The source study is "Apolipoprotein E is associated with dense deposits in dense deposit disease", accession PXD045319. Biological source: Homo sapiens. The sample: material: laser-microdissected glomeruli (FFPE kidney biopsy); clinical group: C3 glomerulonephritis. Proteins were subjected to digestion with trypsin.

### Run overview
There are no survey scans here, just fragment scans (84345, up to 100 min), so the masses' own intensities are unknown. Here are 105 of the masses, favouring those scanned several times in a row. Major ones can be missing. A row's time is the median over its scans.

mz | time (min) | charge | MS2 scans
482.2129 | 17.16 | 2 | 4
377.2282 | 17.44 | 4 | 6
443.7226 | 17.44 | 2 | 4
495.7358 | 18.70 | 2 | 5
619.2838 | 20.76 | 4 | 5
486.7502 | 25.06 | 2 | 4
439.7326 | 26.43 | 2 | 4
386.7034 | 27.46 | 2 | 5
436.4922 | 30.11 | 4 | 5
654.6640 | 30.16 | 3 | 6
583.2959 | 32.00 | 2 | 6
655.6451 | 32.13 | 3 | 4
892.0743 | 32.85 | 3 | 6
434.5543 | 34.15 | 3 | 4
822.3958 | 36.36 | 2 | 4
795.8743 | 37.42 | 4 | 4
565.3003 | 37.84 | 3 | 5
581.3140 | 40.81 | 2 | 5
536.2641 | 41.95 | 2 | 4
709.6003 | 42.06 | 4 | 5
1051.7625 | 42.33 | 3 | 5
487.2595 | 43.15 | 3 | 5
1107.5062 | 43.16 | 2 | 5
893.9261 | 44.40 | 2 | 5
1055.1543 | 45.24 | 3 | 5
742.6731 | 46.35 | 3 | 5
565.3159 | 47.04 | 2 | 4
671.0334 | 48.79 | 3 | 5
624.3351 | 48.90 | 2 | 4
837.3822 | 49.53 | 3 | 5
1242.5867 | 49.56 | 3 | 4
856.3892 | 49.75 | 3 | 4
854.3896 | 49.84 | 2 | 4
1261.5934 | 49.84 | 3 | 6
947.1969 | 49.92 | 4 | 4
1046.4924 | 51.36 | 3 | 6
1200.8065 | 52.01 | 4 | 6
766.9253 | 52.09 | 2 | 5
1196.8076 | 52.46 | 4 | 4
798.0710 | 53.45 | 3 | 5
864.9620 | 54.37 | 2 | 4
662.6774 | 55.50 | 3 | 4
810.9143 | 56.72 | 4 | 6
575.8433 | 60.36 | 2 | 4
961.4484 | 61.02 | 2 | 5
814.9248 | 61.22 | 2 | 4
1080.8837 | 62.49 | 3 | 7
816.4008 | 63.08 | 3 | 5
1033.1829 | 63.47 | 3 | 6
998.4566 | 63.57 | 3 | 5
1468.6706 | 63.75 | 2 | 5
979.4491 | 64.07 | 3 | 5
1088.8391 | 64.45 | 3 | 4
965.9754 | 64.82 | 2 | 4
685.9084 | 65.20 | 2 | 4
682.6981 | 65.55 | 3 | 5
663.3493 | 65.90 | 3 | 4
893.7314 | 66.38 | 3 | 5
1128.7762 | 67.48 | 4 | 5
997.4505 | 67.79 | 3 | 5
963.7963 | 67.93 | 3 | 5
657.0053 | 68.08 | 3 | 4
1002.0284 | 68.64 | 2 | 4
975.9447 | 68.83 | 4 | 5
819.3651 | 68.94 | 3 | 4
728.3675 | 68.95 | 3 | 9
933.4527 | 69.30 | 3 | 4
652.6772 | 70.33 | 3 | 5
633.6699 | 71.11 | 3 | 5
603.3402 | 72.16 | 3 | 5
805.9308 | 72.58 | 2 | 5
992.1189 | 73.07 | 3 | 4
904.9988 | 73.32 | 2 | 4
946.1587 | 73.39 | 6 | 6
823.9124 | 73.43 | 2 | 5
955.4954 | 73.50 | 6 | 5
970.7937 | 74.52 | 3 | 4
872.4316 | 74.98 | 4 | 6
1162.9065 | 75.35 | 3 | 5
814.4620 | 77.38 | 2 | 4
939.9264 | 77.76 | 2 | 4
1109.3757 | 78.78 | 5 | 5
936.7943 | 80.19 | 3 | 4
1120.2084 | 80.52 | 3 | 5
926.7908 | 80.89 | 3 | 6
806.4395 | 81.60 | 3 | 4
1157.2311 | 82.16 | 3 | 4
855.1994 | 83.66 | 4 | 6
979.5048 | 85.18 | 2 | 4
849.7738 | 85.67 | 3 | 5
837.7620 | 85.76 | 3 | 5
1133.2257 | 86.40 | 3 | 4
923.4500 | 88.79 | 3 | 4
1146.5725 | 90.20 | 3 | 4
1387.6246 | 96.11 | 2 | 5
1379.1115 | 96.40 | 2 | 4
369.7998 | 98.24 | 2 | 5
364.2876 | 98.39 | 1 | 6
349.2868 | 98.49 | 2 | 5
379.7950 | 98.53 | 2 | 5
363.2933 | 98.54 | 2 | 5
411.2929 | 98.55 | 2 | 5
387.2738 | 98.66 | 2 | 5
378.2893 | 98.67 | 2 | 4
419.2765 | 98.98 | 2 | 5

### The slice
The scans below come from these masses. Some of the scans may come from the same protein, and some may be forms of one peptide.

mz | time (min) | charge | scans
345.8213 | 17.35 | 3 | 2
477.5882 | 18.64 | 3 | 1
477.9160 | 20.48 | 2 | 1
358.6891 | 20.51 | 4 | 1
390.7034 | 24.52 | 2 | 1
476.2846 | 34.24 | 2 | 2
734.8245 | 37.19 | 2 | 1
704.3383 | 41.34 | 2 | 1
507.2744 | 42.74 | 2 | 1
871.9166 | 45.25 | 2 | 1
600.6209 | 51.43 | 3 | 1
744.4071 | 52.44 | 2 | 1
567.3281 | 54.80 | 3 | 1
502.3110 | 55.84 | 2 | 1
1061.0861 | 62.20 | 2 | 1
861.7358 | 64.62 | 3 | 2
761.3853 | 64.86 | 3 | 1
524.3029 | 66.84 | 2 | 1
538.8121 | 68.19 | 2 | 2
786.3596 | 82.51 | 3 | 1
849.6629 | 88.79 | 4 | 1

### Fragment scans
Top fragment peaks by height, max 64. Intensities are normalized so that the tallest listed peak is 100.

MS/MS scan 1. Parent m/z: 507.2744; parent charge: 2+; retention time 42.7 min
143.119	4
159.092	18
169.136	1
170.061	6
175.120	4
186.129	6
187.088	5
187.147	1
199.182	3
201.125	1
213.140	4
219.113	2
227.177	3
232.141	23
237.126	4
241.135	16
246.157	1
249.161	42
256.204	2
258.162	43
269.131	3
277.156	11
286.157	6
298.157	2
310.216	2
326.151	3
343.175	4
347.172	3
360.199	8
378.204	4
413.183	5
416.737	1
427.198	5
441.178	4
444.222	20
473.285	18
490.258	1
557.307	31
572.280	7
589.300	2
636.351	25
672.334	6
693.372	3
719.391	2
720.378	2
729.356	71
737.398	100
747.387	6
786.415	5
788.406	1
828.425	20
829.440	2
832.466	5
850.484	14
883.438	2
Plausible peptides:
- YLTYLNAR, 99%
From: Choline transporter-like protein 2 (SLC44A2, Q8IWA5)
Matched peaks: y6 (737.398) | a2 (249.161) | y5 (636.351) | y4 (473.285) | y7 (850.484) | b2 (277.156) | y3 (360.199) | y7-H2O (832.466) | y1 (175.120) | y3-NH3 (343.175) | b3 (378.204) | y6-NH3 (720.378) | y6-H2O (719.391) | y2 (246.157) | y7-H2O²⁺ (416.737)

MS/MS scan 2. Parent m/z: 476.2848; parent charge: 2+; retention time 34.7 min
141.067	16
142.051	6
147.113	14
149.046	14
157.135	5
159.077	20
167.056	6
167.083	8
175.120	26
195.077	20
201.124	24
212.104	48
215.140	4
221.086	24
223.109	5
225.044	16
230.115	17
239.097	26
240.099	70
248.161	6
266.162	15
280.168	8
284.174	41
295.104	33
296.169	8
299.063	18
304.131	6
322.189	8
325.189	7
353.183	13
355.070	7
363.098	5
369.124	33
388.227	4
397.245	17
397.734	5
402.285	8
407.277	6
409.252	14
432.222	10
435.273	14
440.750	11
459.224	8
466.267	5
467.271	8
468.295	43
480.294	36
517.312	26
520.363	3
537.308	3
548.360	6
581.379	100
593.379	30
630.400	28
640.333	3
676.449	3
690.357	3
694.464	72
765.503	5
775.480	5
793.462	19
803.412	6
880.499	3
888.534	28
Plausible peptides: unassigned

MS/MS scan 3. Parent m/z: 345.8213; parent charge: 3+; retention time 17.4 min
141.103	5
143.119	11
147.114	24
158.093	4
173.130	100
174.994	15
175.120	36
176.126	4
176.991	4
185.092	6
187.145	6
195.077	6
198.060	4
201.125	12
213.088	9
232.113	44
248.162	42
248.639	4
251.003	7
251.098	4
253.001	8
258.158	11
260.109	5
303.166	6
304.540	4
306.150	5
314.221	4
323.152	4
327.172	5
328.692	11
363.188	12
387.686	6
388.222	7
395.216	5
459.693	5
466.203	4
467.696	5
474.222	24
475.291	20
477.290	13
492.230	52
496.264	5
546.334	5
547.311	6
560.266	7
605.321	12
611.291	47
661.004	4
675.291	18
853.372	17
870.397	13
Plausible peptides:
- SSSYDPHSR, 95%
From: NK-tumor recognition protein (NKTR, P30414)
Matched peaks: y5 (611.291) | y1 (175.120) | y6²⁺ (387.686) | y4 (496.264) | y5²⁺ (306.150) | y8-NH3²⁺ (466.203) | y1 13C (176.126) | y4²⁺ (248.639) | y1-NH3 (158.093)

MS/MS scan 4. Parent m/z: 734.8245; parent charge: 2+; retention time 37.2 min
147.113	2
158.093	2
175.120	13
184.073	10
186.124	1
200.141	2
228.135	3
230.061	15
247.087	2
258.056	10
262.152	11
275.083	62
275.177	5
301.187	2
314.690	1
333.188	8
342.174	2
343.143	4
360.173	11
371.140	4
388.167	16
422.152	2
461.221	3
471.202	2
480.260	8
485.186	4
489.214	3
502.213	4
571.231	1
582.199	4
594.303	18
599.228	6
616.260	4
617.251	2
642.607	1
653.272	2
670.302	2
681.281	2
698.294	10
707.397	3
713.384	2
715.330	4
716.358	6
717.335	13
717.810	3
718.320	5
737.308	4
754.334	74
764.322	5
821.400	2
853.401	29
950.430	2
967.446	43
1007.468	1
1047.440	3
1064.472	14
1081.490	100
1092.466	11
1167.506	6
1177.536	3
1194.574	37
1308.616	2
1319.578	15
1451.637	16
Plausible peptides:
- C[+57.0215]NINNVC[+57.0215]NFASR, 99%
From: Collagen alpha-1(IV) chain (COL4A1, P02462) (or a close relative)
Matched peaks: y9 (1081.490) | y6 (754.334) | b2 (275.083) | y8 (967.446) | y10 (1194.574) | y7 (853.401) | y5 (594.303) | b3 (388.167) | y9-NH3 (1064.472) | y1 (175.120) | a3 (360.173) | y2 (262.152) | b6-NH3 (698.294) | b2-NH3 (258.056) | y3 (333.188) | y4 (480.260) | b5-NH3 (599.228) | b4 (502.213) | b4-NH3 (485.186) | b6 (715.330) | b3-NH3 (371.140) | b5 (616.260) | y6-NH3 (737.308) | int NI (228.135) | y10-NH3 (1177.536) | y11 (1308.616) | a2 (247.087) | y1-NH3 (158.093) | int C[+57.0215]NF (422.152) | int NI-CO (200.141)

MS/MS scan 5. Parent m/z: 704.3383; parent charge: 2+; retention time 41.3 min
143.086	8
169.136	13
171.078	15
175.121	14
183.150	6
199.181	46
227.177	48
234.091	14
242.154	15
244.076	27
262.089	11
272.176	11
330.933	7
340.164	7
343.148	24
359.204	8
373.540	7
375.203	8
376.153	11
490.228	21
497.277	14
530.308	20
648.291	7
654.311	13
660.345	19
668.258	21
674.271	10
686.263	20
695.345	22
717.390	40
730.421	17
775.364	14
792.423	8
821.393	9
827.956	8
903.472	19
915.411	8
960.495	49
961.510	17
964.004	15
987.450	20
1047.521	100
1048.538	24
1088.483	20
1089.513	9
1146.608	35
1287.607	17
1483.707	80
Plausible peptides:
- C[+57.0215]TVSGWGTVTSPR, 99%
From: Kallikrein-8 (KLK8, O60259)
Matched peaks: y10 (1047.521) | y9 (960.495) | y7 (717.390) | y11 (1146.608) | b2-H2O (244.076) | b3-H2O (343.148) | precursor-H2O²⁺ (695.345) | y8 (903.472) | a2 (234.091) | y1 (175.121) | b2 (262.089) | y2 (272.176) | y3 (359.204)

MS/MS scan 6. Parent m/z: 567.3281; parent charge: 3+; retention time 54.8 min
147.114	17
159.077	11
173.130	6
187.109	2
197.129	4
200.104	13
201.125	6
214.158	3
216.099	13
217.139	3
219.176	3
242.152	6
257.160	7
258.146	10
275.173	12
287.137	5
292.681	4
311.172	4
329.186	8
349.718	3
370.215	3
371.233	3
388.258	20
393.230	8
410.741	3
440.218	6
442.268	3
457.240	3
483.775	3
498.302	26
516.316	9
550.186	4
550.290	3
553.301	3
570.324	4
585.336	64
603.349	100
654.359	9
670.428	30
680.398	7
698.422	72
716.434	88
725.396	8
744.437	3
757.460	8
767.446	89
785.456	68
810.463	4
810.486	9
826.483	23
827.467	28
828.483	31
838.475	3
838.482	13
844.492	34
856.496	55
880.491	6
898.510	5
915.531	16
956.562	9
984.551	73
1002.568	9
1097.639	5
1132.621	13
Plausible peptides:
- IRIDSLSAQLSQLQK, 99%
From: Prelamin-A/C (LMNA, P02545)
Matched peaks: y5 (603.349) | b7-H2O (767.446) | y6 (716.434) | b9 (984.551) | b6 (698.422) | b7 (785.456) | b5 (585.336) | b8 (856.496) | y7 (844.492) | a6 (670.428) | y7-NH3 (827.467) | b4 (498.302) | y7-H2O (826.483) | y3 (388.258) | y1 (147.114) | y8 (915.531) | int AQ (200.104) | int SQ (216.099) | y2 (275.173) | int SA (159.077) | y2-NH3 (258.146) | a9 (956.562) | y4 (516.316) | y9 (1002.568) | b7²⁺ (393.230) | a7 (757.460) | int QLS (329.186) | y2-H2O (257.160) | int SL (201.125) | int QL (242.152) | int SL-CO (173.130) | y8-NH3 (898.510) | b10 (1097.639) | int SAQ (287.137) | int QLS-H2O (311.172) | b9-H2O²⁺ (483.775) | b6²⁺ (349.718) | int LSQL (442.268) | int QL-CO (214.158) | b8-H2O (838.475) | y3-NH3 (371.233) | int QLSQ (457.240)

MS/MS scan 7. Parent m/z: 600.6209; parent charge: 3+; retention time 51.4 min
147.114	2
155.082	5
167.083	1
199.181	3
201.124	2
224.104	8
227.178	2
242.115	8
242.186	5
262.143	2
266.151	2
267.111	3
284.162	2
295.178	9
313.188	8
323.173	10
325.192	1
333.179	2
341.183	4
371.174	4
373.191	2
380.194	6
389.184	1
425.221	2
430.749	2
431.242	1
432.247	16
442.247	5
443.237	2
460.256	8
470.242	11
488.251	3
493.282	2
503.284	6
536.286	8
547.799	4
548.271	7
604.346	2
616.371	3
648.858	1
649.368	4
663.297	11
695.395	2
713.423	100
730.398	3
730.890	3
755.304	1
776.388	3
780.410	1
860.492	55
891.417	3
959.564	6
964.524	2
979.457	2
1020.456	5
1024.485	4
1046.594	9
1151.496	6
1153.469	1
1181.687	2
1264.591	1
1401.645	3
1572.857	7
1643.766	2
Plausible peptides:
- [+57.0215]-VIEHIMEDLDTNADK, 80%
- something unlisted, 20%
From: Protein S100-A9 (S100A9, P06702), if the peptide is right
Matched peaks: y6 (663.297) | b4 (536.286) | y5 (548.271) | y10 (1151.496) | a2 (242.186) | y9 (1020.456) | b5 (649.368) | b8 (1024.485) | y12 (1401.645) | y7 (776.388) | y8 (891.417) | y1 (147.114) | y14 (1643.766) | y3 (333.179) | y2 (262.143) | b5²⁺ (325.192) | y11 (1264.591) | b6 (780.410)

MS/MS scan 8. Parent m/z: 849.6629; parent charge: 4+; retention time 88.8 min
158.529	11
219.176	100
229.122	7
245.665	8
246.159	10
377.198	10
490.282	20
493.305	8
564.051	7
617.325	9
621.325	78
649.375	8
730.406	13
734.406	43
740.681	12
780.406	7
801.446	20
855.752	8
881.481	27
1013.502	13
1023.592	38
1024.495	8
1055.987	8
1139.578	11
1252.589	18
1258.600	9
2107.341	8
Plausible peptides:
- [+57.0215]-VIEHIMEDLDTNADKQLSFEEFIMLMAR, 25%
- VIEH[+57.0215]IMEDLDTNADKQLSFEEFIMLMAR, 10%
- something unlisted, 65%
From: Protein S100-A9 (S100A9, P06702), if the peptide is right
Matched peaks, assuming the first: y5 (621.325) | y6 (734.406) | y7 (881.481) | y4 (490.282) | b10 (1252.589) | y17-NH3²⁺ (1013.502) | y9 (1139.578) | y2 (246.159) | y3 (377.198) | b8 (1024.495) | b5 (649.375) | b6 (780.406) | int DL (229.122)

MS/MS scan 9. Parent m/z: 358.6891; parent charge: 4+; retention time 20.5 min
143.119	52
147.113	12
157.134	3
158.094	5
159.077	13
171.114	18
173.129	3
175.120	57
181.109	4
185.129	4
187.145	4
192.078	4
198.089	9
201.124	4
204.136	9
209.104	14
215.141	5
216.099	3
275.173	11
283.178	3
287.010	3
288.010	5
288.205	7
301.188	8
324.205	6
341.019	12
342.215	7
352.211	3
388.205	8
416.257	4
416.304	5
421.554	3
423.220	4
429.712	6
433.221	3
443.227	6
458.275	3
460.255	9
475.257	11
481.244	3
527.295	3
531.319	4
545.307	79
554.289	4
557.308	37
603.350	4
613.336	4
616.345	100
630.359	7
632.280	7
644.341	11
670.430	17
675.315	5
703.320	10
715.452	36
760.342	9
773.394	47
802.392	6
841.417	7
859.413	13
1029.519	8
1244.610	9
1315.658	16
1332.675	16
Plausible peptides:
- VAHEIN[+0.9840]HGIGQAGK, 90%
From: Suprabasin (SBSN, Q6UWP8)
Matched peaks: a2 (143.119) | b2 (171.114) | y13 (1332.675) | y13-NH3 (1315.658) | b8 (859.413) | y1 (147.113) | y3 (275.173) | y2 (204.136) | y5 (460.255) | y12-NH3 (1244.610) | b10 (1029.519) | y7 (630.359) | b7 (802.392) | y5-NH3 (443.227) | y7-NH3 (613.336)

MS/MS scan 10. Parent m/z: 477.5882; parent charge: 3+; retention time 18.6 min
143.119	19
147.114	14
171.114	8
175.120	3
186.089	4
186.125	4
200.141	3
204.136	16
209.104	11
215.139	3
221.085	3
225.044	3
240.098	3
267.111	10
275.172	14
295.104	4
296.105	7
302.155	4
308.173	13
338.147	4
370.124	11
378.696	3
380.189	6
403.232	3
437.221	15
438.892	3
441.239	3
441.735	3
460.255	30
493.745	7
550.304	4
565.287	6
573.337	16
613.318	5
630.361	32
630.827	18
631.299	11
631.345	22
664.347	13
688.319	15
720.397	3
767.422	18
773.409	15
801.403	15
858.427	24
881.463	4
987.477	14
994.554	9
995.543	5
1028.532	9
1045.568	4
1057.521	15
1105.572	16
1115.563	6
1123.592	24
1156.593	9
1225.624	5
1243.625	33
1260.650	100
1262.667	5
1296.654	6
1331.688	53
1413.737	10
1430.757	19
Compared with scan 9, this peptide measures about 0.98 Da lighter. Shared peaks include that scan's b2, y1, y2, y3, y5 and y7. Moved by the same mass: that scan's b7 to 801.403, b8 to 858.427, b10 to 1028.532, y13 to 1331.688.
Plausible peptides:
- VAHEINHGIGQAGK, 99%
From: Suprabasin (SBSN, Q6UWP8)
Matched peaks: y12 (1260.650) | y13 (1331.688) | y12-NH3 (1243.625) | y7 (630.361) | y5 (460.255) | b8 (858.427) | y11 (1123.592) | a2 (143.119) | precursor (1430.757) | y12²⁺ (630.827) | y8 (767.422) | y6 (573.337) | y2 (204.136) | y11-H2O (1105.572) | b4 (437.221) | a7 (773.409) | b7 (801.403) | y3 (275.172) | y1 (147.114) | b6 (664.347) | b3 (308.173) | int AH (209.104) | int HE (267.111) | b11 (1156.593) | b10 (1028.532) | y10 (994.554) | b2 (171.114) | y2-H2O (186.125) | int GQ (186.089) | y9 (881.463) | int AHE (338.147) | b5 (550.304) | y9²⁺ (441.239) | y4 (403.232)

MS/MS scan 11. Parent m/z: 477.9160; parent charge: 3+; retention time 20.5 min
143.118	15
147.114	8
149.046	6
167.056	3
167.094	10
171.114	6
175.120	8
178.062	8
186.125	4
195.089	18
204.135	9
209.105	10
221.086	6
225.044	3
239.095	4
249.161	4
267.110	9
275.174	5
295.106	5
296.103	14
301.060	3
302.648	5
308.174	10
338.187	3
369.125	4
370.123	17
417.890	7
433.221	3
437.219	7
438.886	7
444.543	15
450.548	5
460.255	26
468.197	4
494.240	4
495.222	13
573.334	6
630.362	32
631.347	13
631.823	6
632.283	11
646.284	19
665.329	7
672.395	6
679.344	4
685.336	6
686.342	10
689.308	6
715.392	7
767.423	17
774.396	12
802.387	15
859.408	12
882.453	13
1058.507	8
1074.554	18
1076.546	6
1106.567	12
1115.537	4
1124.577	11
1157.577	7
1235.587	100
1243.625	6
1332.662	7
Same neutral mass as scan 9, at another charge and at about the same time. Recurring here: that scan's b7, b8, y1, y2, y3, y5, y7 and y13.
Plausible peptides:
- VAHEIN[+0.9840]HGIGQAGK, 99%
From: Suprabasin (SBSN, Q6UWP8)
Matched peaks: y7 (630.362) | y5 (460.255) | y8 (767.423) | a2 (143.118) | b7 (802.387) | int HEIN[+0.9840] (495.222) | y9 (882.453) | a7 (774.396) | y11-H2O (1106.567) | b8 (859.408) | y11 (1124.577) | b3 (308.174) | y2 (204.135) | y1 (147.114) | b11 (1157.577) | b4 (437.219) | b6 (665.329) | y13 (1332.662) | y6 (573.334) | y12-H2O (1243.625) | b2 (171.114) | y3 (275.174) | y2-H2O (186.125) | y9-NH3²⁺ (433.221)

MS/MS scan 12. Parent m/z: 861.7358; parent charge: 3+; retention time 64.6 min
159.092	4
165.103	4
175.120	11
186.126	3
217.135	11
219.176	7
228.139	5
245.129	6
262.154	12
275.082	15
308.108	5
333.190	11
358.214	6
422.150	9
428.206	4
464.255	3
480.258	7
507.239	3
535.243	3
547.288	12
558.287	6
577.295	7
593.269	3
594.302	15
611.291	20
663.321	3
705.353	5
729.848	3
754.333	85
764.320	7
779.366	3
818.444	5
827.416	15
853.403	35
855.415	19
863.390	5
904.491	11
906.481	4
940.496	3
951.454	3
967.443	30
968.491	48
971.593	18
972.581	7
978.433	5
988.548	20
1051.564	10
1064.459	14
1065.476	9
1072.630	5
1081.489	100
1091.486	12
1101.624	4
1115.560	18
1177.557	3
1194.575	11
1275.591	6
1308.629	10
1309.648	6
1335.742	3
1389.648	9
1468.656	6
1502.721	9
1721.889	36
Against scan 4, this peptide measures about 1114.55 Da heavier. Recurring here: that scan's y4, y5, y6, y7, y8, y9, y10 and y11. Shifted by that mass: scan 4's b2 to 1389.648 (b11 here), b3 to 1502.721 (b12 here).
Plausible peptides:
- KFSTM[+15.9949]PFLFC[+57.0215]NINNVC[+57.0215]NFASR, 99%
From: Collagen alpha-1(IV) chain (COL4A1, P02462)
Matched peaks: y9 (1081.489) | y6 (754.333) | b8 (968.491) | y7 (853.403) | y8 (967.443) | b5 (611.291) | b7 (855.415) | b9 (1115.560) | int C[+57.0215]N (275.082) | y5 (594.302) | a7 (827.416) | y9-NH3 (1064.459) | y2 (262.154) | b5-CH4SO (547.288) | y1 (175.120) | y3 (333.190) | y10 (1194.575) | y11 (1308.629) | b9-CH4SO (1051.564) | b12 (1502.721) | int FC[+57.0215]N (422.150) | b11 (1389.648) | y4 (480.258) | y12 (1468.656) | b10 (1275.591) | int PFL (358.214) | b9²⁺ (558.287) | y2-NH3 (245.129) | int FC[+57.0215] (308.108) | y16-NH3²⁺ (978.433) | b7²⁺ (428.206) | a8 (940.496) | y10-NH3 (1177.557) | b5-H2O (593.269) | b8-NH3 (951.454) | b4 (464.255)

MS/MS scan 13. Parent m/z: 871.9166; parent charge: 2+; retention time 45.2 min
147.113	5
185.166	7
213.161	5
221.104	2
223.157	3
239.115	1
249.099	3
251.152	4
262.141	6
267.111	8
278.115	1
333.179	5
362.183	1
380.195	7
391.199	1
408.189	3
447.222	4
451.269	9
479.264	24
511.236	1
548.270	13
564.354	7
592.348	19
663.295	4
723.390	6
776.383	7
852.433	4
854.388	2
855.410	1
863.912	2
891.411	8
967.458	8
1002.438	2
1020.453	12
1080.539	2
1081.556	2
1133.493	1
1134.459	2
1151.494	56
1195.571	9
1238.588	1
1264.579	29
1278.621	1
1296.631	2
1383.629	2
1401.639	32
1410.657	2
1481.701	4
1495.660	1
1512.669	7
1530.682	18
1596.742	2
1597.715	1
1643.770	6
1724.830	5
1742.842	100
Plausible peptides:
- VIEHIMEDLDTNADK, 99%
From: Protein S100-A9 (S100A9, P06702)
Matched peaks: precursor (1742.842) | y10 (1151.494) | y12 (1401.639) | y11 (1264.579) | b4 (479.264) | b5 (592.348) | y13 (1530.682) | y5 (548.270) | y9 (1020.453) | b10 (1195.571) | a4 (451.269) | y8 (891.411) | int EH (267.111) | b8 (967.458) | y13-H2O (1512.669) | y7 (776.383) | int IEH (380.195) | a2 (185.166) | a5 (564.354) | y2 (262.141) | y14 (1643.770) | b6 (723.390) | y1 (147.113) | y3 (333.179) | b2 (213.161) | y4 (447.222) | y6 (663.295) | int HI (251.152) | b7 (852.433) | b13 (1481.701) | int HI-CO (223.157) | int EH-H2O (249.099) | b9 (1080.539) | b12 (1410.657) | y10-NH3 (1134.459) | y9-H2O (1002.438) | b14 (1596.742) | b11 (1296.631) | y12-H2O (1383.629) | int EHIM (511.236) | int IEH-H2O (362.183) | b11-H2O (1278.621) | int EH-CO (239.115) | y10-H2O (1133.493)

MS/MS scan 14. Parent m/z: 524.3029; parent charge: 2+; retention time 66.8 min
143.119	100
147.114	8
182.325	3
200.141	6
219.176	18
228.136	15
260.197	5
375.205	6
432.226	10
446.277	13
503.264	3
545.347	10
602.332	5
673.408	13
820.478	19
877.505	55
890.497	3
Plausible peptides:
- [+57.0215]-LGFQVWLK, 85%
- something unlisted, 15%
From: Transgelin (TAGLN, Q01995)
Matched peaks: a1 (143.119) | y7 (877.505) | y6 (820.478) | b2 (228.136) | y5 (673.408) | y3 (446.277) | int GFQV (432.226) | y4 (545.347) | y1 (147.114) | a2 (200.141) | b3 (375.205) | y2 (260.197) | b5 (602.332) | b4 (503.264)

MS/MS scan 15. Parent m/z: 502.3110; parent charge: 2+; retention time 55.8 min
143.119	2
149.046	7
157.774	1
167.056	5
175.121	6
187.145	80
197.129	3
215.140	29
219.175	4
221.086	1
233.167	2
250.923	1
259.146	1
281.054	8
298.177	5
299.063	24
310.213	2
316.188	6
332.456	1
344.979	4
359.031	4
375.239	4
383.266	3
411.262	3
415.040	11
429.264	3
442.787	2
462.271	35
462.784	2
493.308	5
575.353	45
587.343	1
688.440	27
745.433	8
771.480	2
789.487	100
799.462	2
Plausible peptides:
- TLTLLSVTR, 99%
From: Cell adhesion molecule CEACAM1 (CEACAM1, P13688) (or a close relative)
Matched peaks: y7 (789.487) | a2 (187.145) | y5 (575.353) | y4 (462.271) | b2 (215.140) | y6 (688.440) | y1 (175.121) | b3 (316.188) | b3-H2O (298.177) | precursor-H2O²⁺ (493.308) | y3 (375.239) | b4-H2O (411.262) | b2-H2O (197.129) | y7-H2O (771.480) | y8-H2O²⁺ (442.787) | y2-NH3 (259.146)

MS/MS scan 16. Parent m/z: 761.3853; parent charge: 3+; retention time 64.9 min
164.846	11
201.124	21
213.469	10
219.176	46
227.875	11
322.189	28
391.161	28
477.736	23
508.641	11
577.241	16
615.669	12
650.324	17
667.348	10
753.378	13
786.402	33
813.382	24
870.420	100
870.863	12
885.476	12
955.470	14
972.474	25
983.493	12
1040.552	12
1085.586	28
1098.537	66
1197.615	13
Plausible peptides:
- LRGEAGSDVSLVDLGFQTDFR, 90%
From: Choline transporter-like protein 2 (SLC44A2, Q8IWA5)
Matched peaks: y7 (870.420) | y9 (1098.537) | y2 (322.189) | b10 (972.474) | y6 (813.382) | b10-H2O²⁺ (477.736) | int SL (201.124) | b13²⁺ (650.324) | y8 (983.493)

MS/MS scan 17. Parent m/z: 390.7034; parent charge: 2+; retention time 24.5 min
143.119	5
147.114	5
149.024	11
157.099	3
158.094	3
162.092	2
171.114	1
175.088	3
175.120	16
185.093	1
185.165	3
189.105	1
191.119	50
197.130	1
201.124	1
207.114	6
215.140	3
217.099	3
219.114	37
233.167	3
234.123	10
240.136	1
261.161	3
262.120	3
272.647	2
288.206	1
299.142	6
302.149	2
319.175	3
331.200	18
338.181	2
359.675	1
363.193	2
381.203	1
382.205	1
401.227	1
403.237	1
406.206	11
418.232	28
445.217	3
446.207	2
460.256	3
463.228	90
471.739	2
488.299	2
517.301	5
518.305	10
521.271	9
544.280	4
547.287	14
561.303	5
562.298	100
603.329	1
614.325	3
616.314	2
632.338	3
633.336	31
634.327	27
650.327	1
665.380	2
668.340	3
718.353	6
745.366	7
Plausible peptides:
- FAVGSGSR, 99%
From: Actin-related protein 2/3 complex subunit 1B (ARPC1B, O15143)
Matched peaks: y6 (562.298) | y5 (463.228) | a2 (191.119) | b2 (219.114) | y7 (633.336) | y1 (175.120) | y4 (406.206) | int AV-CO (143.119) | int VG (157.099) | y5-H2O (445.217) | y3 (319.175) | y1-NH3 (158.094) | y6-H2O²⁺ (272.647) | y5-NH3 (446.207) | y3-NH3 (302.149) | y7-NH3 (616.314) | int AV (171.114)

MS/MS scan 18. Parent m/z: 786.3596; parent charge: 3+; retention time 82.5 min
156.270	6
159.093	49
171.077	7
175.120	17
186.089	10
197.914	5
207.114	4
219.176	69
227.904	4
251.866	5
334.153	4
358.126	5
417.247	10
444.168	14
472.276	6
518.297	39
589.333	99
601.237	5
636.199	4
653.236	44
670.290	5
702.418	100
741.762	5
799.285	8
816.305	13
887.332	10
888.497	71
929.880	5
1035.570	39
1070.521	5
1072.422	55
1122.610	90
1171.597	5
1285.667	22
Plausible peptides:
- [+57.0215]-GTC[+57.0215]NYYANAYSFWLATIER, 65%
- something unlisted, 35%
From: Collagen alpha-1(IV) chain (COL4A1, P02462), if the peptide is right
Matched peaks: y6 (702.418) | y5 (589.333) | y9 (1122.610) | y7 (888.497) | b9 (1072.422) | imm(W) (159.093) | b5 (653.236) | y8 (1035.570) | y4 (518.297) | y10 (1285.667) | y1 (175.120) | b6 (816.305) | int AN (186.089) | y3 (417.247) | b7 (887.332) | b6-NH3 (799.285) | b3-H2O (358.126)

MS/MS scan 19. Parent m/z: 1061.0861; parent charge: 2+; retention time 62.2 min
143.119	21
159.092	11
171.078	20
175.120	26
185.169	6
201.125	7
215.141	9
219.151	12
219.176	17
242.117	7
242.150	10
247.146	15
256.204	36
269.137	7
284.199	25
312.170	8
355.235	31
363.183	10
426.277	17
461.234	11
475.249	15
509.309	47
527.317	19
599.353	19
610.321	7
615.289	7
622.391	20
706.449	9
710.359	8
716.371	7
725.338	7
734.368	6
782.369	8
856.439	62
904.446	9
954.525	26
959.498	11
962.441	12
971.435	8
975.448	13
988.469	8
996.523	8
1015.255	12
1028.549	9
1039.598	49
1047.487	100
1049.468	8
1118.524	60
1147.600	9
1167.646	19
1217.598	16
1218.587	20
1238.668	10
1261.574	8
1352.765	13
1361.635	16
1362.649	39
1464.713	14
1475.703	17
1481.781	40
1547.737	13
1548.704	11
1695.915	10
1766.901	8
Plausible peptides:
- [+57.0215]-IIAATIENAQPILQIDNAR, 75%
- something unlisted, 25%
From: Keratin, type I cytoskeletal 16 (KRT16, P08779) (or a close relative), a common contaminant, if the peptide is right
Matched peaks: y9 (1039.598) | b5-H2O (509.309) | y13 (1481.781) | a2 (256.204) | b3 (355.235) | y1 (175.120) | b9 (954.525) | b2 (284.199) | a1 (143.119) | b6-H2O (622.391) | y10 (1167.646) | b5 (527.317) | b4 (426.277) | y15 (1695.915) | y6 (716.371)

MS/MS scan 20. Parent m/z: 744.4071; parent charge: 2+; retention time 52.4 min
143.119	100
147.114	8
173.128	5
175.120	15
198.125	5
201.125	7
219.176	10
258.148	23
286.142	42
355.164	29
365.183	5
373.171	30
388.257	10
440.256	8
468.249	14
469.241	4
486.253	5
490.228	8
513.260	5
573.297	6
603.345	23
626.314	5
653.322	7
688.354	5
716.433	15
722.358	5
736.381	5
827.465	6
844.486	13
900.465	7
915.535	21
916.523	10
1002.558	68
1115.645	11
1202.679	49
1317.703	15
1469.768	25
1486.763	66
Relative to scan 6, this peptide measures about 212.16 Da lighter. Recurring here: that scan's y1, y3, y5, y6, y7, y8 and y9. Shifted by that mass: scan 6's b4 to 286.142 (b2 here), b5 to 373.171 (b3 here), b6 to 486.253 (b4 here), b7 to 573.297 (b5 here).
Plausible peptides:
- [+57.0215]-IDSLSAQLSQLQK, 85%
- something unlisted, 15%
From: Prelamin-A/C (LMNA, P02545)
Matched peaks: a1 (143.119) | y9 (1002.558) | y11 (1202.679) | b2 (286.142) | b3 (373.171) | b3-H2O (355.164) | a2 (258.148) | y5 (603.345) | y8 (915.535) | y6 (716.433) | y12 (1317.703) | b4-H2O (468.249) | y7 (844.486) | y10 (1115.645) | y3 (388.257) | y1 (147.114) | int SL (201.125) | b5 (573.297) | y7-NH3 (827.465) | int SL-CO (173.128) | b6-H2O (626.314) | b4 (486.253)

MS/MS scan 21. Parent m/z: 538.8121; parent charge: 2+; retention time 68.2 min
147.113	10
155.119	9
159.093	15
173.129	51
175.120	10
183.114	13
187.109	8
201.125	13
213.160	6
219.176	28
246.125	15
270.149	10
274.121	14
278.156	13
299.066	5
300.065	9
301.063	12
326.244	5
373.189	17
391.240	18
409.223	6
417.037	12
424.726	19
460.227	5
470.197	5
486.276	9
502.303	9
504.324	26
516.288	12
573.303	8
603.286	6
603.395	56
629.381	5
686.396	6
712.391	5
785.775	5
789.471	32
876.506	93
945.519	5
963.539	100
Plausible peptides:
- LSSWVLLMK, 99%
From: Alpha-1-antitrypsin (SERPINA1, P01009)
Matched peaks: y8 (963.539) | y7 (876.506) | y5 (603.395) | a2 (173.129) | y6 (789.471) | y4 (504.324) | y3 (391.240) | int SWV (373.189) | int SW-CO (246.125) | imm(W) (159.093) | int SW (274.121) | b2 (201.125) | b2-H2O (183.114) | y2 (278.156) | y1 (147.113) | b3-H2O (270.149) | int SWVL (486.276) | b5 (573.303) | b6 (686.396) | int VL (213.160) | int VLL (326.244) | y8-H2O (945.519)

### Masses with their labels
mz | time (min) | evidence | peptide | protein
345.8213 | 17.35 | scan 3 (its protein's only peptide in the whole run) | SSSYDPHSR | NKTR (rests on one peptide)
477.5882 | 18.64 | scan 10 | VAHEINHGIGQAGK | SBSN
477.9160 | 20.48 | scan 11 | VAHEIN[+0.9840]HGIGQAGK | SBSN
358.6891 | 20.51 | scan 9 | VAHEIN[+0.9840]HGIGQAGK | SBSN
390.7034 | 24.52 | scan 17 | FAVGSGSR | ARPC1B
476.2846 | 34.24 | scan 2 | unassigned | -
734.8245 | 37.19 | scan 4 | C[+57.0215]NINNVC[+57.0215]NFASR | COL4A1 (or a close relative)
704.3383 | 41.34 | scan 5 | C[+57.0215]TVSGWGTVTSPR | KLK8
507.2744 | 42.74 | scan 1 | YLTYLNAR | SLC44A2
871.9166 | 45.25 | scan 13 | VIEHIMEDLDTNADK | S100A9
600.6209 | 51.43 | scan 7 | [+57.0215]-VIEHIMEDLDTNADK (uncertain) | S100A9, if the peptide is right
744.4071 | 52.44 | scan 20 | [+57.0215]-IDSLSAQLSQLQK | LMNA
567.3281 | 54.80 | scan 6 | IRIDSLSAQLSQLQK | LMNA
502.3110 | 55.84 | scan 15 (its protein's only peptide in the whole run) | TLTLLSVTR | CEACAM1 (or a close relative) (rests on one peptide)
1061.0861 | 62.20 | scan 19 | [+57.0215]-IIAATIENAQPILQIDNAR (uncertain) | KRT16 (or a close relative), a contaminant, if the peptide is right
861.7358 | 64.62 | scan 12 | KFSTM[+15.9949]PFLFC[+57.0215]NINNVC[+57.0215]NFASR | COL4A1
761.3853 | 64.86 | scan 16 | LRGEAGSDVSLVDLGFQTDFR | SLC44A2
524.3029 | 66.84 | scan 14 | [+57.0215]-LGFQVWLK | TAGLN
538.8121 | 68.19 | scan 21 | LSSWVLLMK | SERPINA1
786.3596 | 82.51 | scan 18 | [+57.0215]-GTC[+57.0215]NYYANAYSFWLATIER (uncertain) | COL4A1, if the peptide is right
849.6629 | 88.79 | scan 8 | [+57.0215]-VIEHIMEDLDTNADKQLSFEEFIMLMAR (only a guess) | S100A9, if the peptide is right

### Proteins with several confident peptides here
- Scans 1 and 16: 2 peptides of Choline transporter-like protein 2 (SLC44A2, Q8IWA5). These scans cover residues 120-127 and 286-306 of its 706 residues.
- Scans 4 and 12: 2 peptides of Collagen alpha-1(IV) chain (COL4A1, P02462). These scans cover residues 1496-1516 of its 1669 residues. 1 of the peptides could also come from a close relative. Scan 18 may belong here too.
- Scans 6 and 20: 2 peptides of Prelamin-A/C (LMNA, P02545). These scans cover residues 297-311 of its 664 residues.